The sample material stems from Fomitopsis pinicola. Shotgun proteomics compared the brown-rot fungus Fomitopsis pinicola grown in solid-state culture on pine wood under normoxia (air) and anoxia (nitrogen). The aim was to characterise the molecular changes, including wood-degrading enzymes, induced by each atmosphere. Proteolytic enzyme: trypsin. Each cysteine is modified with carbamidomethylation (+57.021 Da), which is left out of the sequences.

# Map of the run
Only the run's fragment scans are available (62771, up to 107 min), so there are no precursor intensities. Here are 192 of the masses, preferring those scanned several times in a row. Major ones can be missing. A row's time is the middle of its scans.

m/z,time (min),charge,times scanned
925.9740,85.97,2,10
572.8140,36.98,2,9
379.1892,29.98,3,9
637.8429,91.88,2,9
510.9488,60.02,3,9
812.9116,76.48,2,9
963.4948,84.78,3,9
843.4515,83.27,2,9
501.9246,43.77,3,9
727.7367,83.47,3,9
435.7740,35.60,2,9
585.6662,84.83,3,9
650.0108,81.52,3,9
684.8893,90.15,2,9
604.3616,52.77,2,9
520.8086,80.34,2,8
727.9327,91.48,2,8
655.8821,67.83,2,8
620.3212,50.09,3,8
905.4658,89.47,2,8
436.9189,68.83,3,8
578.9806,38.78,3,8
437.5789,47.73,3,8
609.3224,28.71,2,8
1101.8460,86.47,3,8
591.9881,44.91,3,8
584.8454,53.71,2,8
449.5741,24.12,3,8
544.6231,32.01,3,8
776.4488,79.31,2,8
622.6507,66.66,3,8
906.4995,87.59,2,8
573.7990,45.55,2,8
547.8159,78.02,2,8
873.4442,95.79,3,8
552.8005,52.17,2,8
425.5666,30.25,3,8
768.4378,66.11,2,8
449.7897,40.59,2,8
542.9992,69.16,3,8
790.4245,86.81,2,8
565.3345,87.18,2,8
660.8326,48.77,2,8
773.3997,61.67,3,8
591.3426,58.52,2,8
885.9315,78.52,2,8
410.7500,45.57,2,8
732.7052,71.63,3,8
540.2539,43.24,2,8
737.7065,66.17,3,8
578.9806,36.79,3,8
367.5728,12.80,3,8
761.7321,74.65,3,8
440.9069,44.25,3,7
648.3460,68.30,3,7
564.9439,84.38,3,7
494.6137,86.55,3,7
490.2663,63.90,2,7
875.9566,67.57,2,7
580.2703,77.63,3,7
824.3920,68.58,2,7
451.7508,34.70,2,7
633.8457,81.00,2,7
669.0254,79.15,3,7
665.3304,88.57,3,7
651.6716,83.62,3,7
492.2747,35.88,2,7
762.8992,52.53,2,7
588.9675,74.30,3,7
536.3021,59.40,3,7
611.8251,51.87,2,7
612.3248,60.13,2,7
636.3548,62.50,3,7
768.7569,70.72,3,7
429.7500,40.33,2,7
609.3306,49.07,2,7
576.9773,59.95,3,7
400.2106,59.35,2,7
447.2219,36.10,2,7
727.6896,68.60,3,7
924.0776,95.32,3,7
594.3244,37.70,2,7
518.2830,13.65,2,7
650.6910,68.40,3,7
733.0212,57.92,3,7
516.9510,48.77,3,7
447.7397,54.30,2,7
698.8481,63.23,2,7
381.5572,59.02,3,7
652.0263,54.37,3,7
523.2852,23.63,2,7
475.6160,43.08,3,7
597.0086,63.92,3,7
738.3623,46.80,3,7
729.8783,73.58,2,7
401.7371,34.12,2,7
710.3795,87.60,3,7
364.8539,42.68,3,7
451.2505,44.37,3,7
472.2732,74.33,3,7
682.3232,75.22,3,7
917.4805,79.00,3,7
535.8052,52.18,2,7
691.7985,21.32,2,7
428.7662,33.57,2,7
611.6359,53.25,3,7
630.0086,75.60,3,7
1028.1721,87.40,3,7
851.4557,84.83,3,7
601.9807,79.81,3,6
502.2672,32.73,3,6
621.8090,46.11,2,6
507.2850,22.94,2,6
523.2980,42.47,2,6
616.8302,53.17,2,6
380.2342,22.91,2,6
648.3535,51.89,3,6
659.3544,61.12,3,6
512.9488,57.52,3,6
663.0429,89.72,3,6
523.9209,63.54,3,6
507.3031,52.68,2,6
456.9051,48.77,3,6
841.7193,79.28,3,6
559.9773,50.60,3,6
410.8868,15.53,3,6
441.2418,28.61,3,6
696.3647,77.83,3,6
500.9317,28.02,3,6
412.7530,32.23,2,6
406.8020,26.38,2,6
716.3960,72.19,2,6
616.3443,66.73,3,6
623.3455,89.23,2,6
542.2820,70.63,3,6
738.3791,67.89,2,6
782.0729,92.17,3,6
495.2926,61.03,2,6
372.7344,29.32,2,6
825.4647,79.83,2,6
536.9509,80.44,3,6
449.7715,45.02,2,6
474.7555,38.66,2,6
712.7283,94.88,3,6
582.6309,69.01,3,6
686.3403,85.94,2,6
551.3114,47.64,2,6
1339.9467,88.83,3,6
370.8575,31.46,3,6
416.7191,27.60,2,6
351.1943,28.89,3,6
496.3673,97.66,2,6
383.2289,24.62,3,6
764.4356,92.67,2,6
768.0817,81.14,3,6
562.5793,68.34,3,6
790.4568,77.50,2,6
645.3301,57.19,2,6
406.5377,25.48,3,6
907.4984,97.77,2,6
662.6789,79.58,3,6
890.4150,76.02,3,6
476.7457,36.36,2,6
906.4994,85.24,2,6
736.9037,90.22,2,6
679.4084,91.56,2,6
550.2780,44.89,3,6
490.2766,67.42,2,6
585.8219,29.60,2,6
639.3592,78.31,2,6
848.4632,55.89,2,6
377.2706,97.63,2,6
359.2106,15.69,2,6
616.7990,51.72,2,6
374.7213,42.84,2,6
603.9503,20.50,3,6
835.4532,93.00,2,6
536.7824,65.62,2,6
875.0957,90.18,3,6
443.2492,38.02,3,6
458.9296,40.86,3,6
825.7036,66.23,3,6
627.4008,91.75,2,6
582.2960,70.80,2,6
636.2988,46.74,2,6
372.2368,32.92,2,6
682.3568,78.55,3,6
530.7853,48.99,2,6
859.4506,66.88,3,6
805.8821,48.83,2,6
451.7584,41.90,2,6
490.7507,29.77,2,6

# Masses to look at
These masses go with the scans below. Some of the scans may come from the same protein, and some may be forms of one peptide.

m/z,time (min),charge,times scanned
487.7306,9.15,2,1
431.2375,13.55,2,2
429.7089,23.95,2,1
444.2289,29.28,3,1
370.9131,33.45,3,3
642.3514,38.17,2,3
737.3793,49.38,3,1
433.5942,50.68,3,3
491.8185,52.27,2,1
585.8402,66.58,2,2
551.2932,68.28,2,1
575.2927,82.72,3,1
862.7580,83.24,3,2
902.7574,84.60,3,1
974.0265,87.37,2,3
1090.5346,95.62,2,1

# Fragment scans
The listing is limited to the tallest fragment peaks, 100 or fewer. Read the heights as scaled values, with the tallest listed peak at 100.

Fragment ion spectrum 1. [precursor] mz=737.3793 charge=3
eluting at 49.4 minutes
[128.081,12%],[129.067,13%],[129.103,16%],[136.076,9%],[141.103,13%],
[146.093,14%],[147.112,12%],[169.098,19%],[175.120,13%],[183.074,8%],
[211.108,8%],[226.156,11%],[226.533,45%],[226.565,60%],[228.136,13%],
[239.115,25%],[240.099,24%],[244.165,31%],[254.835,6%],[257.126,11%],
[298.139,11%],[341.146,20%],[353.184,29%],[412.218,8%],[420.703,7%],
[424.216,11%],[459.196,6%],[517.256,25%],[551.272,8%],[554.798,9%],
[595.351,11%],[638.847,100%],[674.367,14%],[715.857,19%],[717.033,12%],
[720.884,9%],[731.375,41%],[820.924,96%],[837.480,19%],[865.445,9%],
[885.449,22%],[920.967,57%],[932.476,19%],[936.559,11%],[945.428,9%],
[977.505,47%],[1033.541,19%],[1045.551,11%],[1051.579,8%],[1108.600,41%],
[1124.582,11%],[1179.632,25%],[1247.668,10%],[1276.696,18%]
Best match: QQLAEPIVTEREVAEPNMR (99%)
Source protein: glycine--tRNA ligase (FOMPIDRAFT_1112855, S8EPC4, Fomitopsis schrenkii)
Annotation:
mz,ion
175.120,y1
517.256,y4
551.272,y9^2+
715.857,y12^2+
820.924,y14^2+
885.449,y15^2+
920.967,y16^2+
977.505,y17^2+
257.126,b2
239.115,b2-H2O
240.099,b2-NH3
353.184,b3-NH3
424.216,b4-NH3
1247.668,b11-H2O
731.375,prec-H2O^3+
298.139,internal AEP
341.146,internal EPN

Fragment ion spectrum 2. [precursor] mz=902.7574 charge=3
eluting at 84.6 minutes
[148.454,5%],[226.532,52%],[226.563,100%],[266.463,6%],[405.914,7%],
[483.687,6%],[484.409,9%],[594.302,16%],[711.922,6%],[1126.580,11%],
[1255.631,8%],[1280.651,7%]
Best match: HQITNPDTDNEVSEPVMFNLMFK (60%)
Source protein: glycine--tRNA ligase (FOMPIDRAFT_1112855, S8EPC4, Fomitopsis schrenkii), if the peptide is right
Annotation:
mz,ion
1126.580,y9
1255.631,y10
594.302,b5

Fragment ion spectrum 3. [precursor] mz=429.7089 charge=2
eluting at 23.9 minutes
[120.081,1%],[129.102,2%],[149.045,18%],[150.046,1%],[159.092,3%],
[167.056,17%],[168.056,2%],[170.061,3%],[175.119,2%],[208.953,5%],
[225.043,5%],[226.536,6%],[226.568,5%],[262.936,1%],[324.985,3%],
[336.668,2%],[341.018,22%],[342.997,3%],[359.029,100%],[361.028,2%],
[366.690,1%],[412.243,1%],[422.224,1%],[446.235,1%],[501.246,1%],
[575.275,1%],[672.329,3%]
Best match: WPEAAER (90%)
Source protein: glycine--tRNA ligase (FOMPIDRAFT_1112855, S8EPC4, Fomitopsis schrenkii)
Annotation:
mz,ion
175.119,y1
446.235,y4
575.275,y5
672.329,y6
336.668,y6^2+
159.092,Imm-W

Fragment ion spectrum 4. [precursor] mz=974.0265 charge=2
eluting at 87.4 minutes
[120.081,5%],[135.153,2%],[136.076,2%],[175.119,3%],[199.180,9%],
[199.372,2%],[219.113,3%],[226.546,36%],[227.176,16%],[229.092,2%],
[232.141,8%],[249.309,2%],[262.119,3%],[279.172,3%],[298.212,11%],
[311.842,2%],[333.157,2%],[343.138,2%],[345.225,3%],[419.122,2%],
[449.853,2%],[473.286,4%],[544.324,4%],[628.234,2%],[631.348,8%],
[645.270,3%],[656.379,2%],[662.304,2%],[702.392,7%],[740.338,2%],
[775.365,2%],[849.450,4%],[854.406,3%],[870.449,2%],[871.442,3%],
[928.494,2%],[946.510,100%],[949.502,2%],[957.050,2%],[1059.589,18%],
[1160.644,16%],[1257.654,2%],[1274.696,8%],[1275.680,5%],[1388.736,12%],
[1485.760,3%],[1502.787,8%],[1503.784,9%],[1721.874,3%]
Best match: LLAFNNNTLPFASAQIGR (99%)
Source protein: glycine--tRNA ligase (FOMPIDRAFT_1112855, S8EPC4, Fomitopsis schrenkii)
Annotation:
mz,ion
175.119,y1
232.141,y2
345.225,y3
473.286,y4
544.324,y5
631.348,y6
702.392,y7
849.450,y8
946.510,y9
1059.589,y10
1160.644,y11
1274.696,y12
1388.736,y13
1502.787,y14
227.176,b2
298.212,b3
928.494,y9-H2O
1257.654,y12-NH3
1485.760,y14-NH3
870.449,b8-H2O
871.442,b8-NH3
199.180,a2
219.113,internal AF
229.092,internal NN
262.119,internal FN
333.157,internal AFN
343.138,internal NNN
120.081,Imm-F
1503.784,y14 isotope

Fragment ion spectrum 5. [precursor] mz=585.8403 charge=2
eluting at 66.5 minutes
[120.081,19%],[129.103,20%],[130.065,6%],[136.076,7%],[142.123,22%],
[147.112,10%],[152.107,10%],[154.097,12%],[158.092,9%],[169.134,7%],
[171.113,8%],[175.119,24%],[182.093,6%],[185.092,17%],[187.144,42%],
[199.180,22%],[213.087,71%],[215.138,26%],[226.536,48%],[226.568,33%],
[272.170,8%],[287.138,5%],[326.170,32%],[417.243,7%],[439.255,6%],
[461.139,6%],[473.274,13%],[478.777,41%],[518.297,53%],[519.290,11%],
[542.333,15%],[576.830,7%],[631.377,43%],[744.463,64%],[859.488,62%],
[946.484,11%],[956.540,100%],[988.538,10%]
Best match: LTPDLLTIER (99%)
Source protein: glycine--tRNA ligase (FOMPIDRAFT_1112855, S8EPC4, Fomitopsis schrenkii)
Annotation:
mz,ion
175.119,y1
417.243,y3
518.297,y4
631.377,y5
744.463,y6
859.488,y7
956.540,y8
478.777,y8^2+
215.138,b2
158.092,y1-NH3
287.138,y2-NH3
187.144,a2
576.830,prec-H2O^2+
185.092,internal PD-CO
213.087,internal PD
326.170,internal PDL
439.255,internal PDLL

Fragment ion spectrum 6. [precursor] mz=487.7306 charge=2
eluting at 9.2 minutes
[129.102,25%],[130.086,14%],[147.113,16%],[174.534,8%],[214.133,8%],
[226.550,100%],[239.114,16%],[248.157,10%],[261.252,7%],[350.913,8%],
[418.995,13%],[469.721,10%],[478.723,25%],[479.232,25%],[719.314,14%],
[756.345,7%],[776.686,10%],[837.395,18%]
Best match: HTQESGSTK (90%)
Source protein: glycine--tRNA ligase (FOMPIDRAFT_1112855, S8EPC4, Fomitopsis schrenkii)
Annotation:
mz,ion
147.113,y1
248.157,y2
837.395,y8
239.114,b2
129.102,y1-H2O
130.086,y1-NH3
719.314,y7-NH3
478.723,prec-H2O^2+

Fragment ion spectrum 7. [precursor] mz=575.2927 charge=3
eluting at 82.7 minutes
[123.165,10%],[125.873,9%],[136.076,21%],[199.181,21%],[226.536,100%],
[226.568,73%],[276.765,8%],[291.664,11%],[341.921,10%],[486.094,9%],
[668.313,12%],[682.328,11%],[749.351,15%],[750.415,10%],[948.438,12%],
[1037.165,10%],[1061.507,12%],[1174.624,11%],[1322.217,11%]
Best match: ILYCLLEHSFWSR (90%)
Source protein: glycine--tRNA ligase (FOMPIDRAFT_1112855, S8EPC4, Fomitopsis schrenkii)
Annotation:
mz,ion
682.328,y5
948.438,y7
1061.507,y8
1174.624,y9
749.351,y11^2+
199.181,a2
136.076,Imm-Y

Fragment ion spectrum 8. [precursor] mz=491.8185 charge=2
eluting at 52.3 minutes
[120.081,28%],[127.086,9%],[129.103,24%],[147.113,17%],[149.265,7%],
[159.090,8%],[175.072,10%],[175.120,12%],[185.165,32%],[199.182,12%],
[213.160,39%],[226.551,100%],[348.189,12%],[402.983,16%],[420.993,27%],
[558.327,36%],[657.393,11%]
Best match: VLIVPLSNK (95%)
Source protein: glycine--tRNA ligase (FOMPIDRAFT_1112855, S8EPC4, Fomitopsis schrenkii)
Annotation:
mz,ion
147.113,y1
348.189,y3
558.327,y5
657.393,y6
213.160,b2
129.103,y1-H2O
185.165,a2

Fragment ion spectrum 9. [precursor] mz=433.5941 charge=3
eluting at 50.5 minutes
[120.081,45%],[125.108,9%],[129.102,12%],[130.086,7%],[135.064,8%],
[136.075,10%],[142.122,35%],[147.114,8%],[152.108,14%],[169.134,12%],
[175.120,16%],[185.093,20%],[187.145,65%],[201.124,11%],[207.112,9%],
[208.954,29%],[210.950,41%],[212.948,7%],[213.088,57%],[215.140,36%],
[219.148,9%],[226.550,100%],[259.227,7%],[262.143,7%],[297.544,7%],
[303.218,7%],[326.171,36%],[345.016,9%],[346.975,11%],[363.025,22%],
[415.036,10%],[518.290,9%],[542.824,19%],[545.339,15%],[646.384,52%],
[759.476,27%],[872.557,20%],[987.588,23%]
Compared with scan 5, the neutral mass is about 128.09 Da heavier. Recurring here: that scan's b2. Shifted by that mass: that scan's y1 to 303.218 (y2 here), y3 to 545.339 (y4 here), y4 to 646.384 (y5 here), y5 to 759.476 (y6 here), y6 to 872.557 (y7 here).
Best match: LTPDLLTIERK (99%)
Source protein: glycine--tRNA ligase (FOMPIDRAFT_1112855, S8EPC4, Fomitopsis schrenkii)
Annotation:
mz,ion
147.114,y1
303.218,y2
152.108,y2^2+
545.339,y4
646.384,y5
759.476,y6
872.557,y7
987.588,y8
542.824,y9^2+
215.140,b2
129.102,y1-H2O
130.086,y1-NH3
187.145,a2
326.171,internal PDL

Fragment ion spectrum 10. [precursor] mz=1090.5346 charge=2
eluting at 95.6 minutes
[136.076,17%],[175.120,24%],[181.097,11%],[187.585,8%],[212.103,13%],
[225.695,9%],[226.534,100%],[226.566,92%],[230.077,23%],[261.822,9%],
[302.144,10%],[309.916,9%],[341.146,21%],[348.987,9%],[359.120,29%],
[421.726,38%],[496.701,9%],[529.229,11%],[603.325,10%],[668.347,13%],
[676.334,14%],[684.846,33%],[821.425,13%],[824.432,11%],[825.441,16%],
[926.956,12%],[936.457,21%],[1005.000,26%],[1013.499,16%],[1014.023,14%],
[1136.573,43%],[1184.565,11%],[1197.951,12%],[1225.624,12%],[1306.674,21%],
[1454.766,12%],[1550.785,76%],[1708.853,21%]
Best match: NDELGTPFGITVDFASVQNR (99%)
Source protein: glycine--tRNA ligase (FOMPIDRAFT_1112855, S8EPC4, Fomitopsis schrenkii)
Annotation:
mz,ion
175.120,y1
603.325,y5
821.425,y7
936.457,y8
1136.573,y10
1306.674,y12
1550.785,y14
1708.853,y16
230.077,b2
359.120,b3
529.229,b5

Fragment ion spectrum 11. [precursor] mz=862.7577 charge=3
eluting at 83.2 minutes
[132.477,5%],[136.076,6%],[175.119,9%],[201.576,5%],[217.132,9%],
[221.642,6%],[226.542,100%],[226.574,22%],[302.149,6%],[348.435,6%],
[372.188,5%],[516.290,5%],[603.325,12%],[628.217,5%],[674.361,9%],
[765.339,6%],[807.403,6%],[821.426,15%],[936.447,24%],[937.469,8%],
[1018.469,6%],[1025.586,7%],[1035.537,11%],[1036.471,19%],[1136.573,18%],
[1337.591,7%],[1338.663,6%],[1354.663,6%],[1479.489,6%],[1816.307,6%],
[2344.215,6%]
Against scan 10, this peptide measures about 406.20 Da heavier. The peaks in common include that scan's y1, y5, y7, y8 and y10.
Best match: YSRNDELGTPFGITVDFASVQNR (90%)
Source protein: glycine--tRNA ligase (FOMPIDRAFT_1112855, S8EPC4, Fomitopsis schrenkii)
Annotation:
mz,ion
175.119,y1
516.290,y4
603.325,y5
674.361,y6
821.426,y7
936.447,y8
1035.537,y9
1136.573,y10
1036.471,b9
1018.469,b9-H2O
302.149,internal PFG
136.076,Imm-Y

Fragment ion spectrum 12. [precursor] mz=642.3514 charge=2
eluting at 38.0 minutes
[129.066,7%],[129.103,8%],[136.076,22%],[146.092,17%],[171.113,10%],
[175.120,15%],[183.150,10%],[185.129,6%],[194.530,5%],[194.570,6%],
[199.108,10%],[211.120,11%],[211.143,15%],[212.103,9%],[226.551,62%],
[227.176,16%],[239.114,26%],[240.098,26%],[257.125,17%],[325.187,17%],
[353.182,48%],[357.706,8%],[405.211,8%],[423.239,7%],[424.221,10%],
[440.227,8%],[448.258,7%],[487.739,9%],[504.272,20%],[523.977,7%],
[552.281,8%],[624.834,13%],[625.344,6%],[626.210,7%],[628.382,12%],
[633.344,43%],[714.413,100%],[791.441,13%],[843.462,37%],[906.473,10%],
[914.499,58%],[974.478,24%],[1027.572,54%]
Compared with scan 1, the neutral mass is about 926.43 Da lighter. Recurring here: that scan's b2 and y1. Shifted by that mass, divided by the ion's charge: that scan's y14^2+ to 357.706 (y6^2+ here).
Best match: QQLAEPIVTER (99%)
Source protein: glycine--tRNA ligase (FOMPIDRAFT_1112855, S8EPC4, Fomitopsis schrenkii)
Annotation:
mz,ion
175.120,y1
405.211,y3
504.272,y4
714.413,y6
357.706,y6^2+
843.462,y7
914.499,y8
1027.572,y9
257.125,b2
239.114,b2-H2O
240.098,b2-NH3
353.182,b3-NH3
423.239,b4-H2O
424.221,b4-NH3
552.281,b5-H2O
633.344,prec-H2O^2+
183.150,internal PI-CO
185.129,internal LA
211.143,internal PI

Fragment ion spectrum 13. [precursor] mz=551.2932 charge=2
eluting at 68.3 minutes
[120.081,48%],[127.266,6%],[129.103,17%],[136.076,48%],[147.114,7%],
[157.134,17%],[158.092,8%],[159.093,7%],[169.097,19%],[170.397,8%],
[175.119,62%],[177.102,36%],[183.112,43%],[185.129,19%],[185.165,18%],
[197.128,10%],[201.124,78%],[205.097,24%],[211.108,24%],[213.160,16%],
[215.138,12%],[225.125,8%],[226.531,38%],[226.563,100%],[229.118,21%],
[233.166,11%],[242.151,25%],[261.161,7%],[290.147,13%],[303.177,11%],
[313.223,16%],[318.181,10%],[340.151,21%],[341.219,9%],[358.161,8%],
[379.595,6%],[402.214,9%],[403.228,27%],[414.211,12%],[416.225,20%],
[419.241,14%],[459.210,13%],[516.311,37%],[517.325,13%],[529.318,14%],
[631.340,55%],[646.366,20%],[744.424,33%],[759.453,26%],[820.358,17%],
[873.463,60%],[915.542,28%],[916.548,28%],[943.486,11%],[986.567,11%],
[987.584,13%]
Best match: EVELDLLDR (99%)
Source protein: glycine--tRNA ligase (FOMPIDRAFT_1112855, S8EPC4, Fomitopsis schrenkii)
Annotation:
mz,ion
175.119,y1
290.147,y2
403.228,y3
516.311,y4
631.340,y5
744.424,y6
873.463,y7
229.118,b2
358.161,b3
158.092,y1-NH3
211.108,b2-H2O
340.151,b3-H2O
201.124,a2

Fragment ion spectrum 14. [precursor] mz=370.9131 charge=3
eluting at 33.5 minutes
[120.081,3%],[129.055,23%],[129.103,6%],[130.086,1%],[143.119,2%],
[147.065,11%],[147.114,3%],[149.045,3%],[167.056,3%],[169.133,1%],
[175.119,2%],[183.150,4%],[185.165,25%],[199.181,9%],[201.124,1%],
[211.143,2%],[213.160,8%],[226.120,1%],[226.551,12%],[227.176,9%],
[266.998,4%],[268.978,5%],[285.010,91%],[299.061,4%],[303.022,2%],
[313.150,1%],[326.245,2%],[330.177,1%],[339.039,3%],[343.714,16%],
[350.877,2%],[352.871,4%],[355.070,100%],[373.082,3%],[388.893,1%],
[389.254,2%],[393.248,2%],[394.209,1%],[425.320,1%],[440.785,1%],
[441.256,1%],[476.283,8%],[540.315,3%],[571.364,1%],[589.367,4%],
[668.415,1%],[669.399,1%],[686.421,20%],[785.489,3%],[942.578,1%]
Against scan 8, this peptide measures about 128.10 Da heavier. Recurring here: scan 8's b2 and y1. Moved by the same mass: scan 8's y3 to 476.283 (y4 here), y5 to 686.421 (y6 here), y6 to 785.489 (y7 here).
Best match: VLIVPLSNKK (99%)
Source protein: glycine--tRNA ligase (FOMPIDRAFT_1112855, S8EPC4, Fomitopsis schrenkii)
Annotation:
mz,ion
147.114,y1
389.254,y3
476.283,y4
589.367,y5
686.421,y6
343.714,y6^2+
785.489,y7
393.248,y7^2+
213.160,b2
326.245,b3
129.103,y1-H2O
130.086,y1-NH3
571.364,y5-H2O
668.415,y6-H2O
669.399,y6-NH3
440.785,y8-H2O^2+
185.165,a2
330.177,internal SNK
540.315,internal PLSNK

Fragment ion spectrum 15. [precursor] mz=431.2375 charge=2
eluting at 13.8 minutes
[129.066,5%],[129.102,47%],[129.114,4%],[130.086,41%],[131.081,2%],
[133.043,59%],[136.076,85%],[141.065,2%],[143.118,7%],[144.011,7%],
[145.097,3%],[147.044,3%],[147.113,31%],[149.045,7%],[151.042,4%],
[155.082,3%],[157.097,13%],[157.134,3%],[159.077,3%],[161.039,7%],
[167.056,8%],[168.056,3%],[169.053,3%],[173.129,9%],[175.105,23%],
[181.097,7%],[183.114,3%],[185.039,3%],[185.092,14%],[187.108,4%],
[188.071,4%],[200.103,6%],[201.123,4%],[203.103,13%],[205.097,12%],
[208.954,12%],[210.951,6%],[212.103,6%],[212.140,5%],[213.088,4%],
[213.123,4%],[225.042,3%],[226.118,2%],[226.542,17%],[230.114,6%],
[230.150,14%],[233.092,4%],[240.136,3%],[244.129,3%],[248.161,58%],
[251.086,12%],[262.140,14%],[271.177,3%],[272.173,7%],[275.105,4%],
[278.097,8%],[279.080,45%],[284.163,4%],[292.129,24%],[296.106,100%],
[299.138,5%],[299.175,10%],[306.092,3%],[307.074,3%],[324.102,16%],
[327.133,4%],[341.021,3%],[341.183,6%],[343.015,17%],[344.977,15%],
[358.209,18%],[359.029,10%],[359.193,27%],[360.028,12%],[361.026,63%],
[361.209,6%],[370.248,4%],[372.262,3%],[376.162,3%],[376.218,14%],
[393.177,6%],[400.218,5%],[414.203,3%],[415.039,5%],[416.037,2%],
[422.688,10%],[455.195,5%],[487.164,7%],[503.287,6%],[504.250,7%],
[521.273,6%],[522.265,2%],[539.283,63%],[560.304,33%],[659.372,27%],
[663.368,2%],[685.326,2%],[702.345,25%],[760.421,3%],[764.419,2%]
Best match: TTVGAAVDK (99%)
Source protein: glycine--tRNA ligase (FOMPIDRAFT_1112855, S8EPC4, Fomitopsis schrenkii)
Annotation:
mz,ion
147.113,y1
262.140,y2
361.209,y3
503.287,y5
560.304,y6
659.372,y7
760.421,y8
203.103,b2
359.193,b4
129.102,y1-H2O
130.086,y1-NH3
244.129,y2-H2O
185.092,b2-H2O
284.163,b3-H2O
341.183,b4-H2O
175.105,a2

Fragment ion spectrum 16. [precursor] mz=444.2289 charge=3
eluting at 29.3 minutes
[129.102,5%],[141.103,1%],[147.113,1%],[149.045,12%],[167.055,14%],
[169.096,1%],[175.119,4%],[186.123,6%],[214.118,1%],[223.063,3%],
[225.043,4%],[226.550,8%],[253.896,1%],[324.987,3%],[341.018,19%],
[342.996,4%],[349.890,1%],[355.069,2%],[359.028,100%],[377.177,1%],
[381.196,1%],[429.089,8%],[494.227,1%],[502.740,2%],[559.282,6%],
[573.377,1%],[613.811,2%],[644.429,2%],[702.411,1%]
Best match: NVLQDRLDSDR (90%)
Source protein: glycine--tRNA ligase (FOMPIDRAFT_1112855, S8EPC4, Fomitopsis schrenkii)
Annotation:
mz,ion
175.119,y1
377.177,y3
381.196,y6^2+
502.740,y8^2+
559.282,y9^2+
214.118,b2
494.227,y8-NH3^2+
186.123,a2

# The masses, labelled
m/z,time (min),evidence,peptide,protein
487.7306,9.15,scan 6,HTQESGSTK,glycine--tRNA ligase (S8EPC4)
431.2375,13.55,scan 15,TTVGAAVDK,glycine--tRNA ligase (S8EPC4)
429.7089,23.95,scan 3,WPEAAER,glycine--tRNA ligase (S8EPC4)
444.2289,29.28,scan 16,NVLQDRLDSDR,glycine--tRNA ligase (S8EPC4)
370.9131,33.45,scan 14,VLIVPLSNKK,glycine--tRNA ligase (S8EPC4)
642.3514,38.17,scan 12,QQLAEPIVTER,glycine--tRNA ligase (S8EPC4)
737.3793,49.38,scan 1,QQLAEPIVTEREVAEPNMR,glycine--tRNA ligase (S8EPC4)
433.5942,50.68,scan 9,LTPDLLTIERK,glycine--tRNA ligase (S8EPC4)
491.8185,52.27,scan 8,VLIVPLSNK,glycine--tRNA ligase (S8EPC4)
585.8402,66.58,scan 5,LTPDLLTIER,glycine--tRNA ligase (S8EPC4)
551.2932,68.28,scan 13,EVELDLLDR,glycine--tRNA ligase (S8EPC4)
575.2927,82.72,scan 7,ILYCLLEHSFWSR,glycine--tRNA ligase (S8EPC4)
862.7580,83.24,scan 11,YSRNDELGTPFGITVDFASVQNR,glycine--tRNA ligase (S8EPC4)
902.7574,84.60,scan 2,HQITNPDTDNEVSEPVMFNLMFK (uncertain),"glycine--tRNA ligase (S8EPC4), if the peptide is right"
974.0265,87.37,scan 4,LLAFNNNTLPFASAQIGR,glycine--tRNA ligase (S8EPC4)
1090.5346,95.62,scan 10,NDELGTPFGITVDFASVQNR,glycine--tRNA ligase (S8EPC4)

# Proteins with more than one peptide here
- Scans 1, 3, 4, 5, 6, 7, 8, 9, 10, 11, 12, 13, 14, 15 and 16: 15 peptides of glycine--tRNA ligase (FOMPIDRAFT_1112855, S8EPC4, Fomitopsis schrenkii). These scans cover residues 114-124, 236-253, 295-312, 316-324, 410-428, 477-487, 510-522, 542-551, 584-606 and 640-646 of its 657 residues. Scan 2 may belong here too.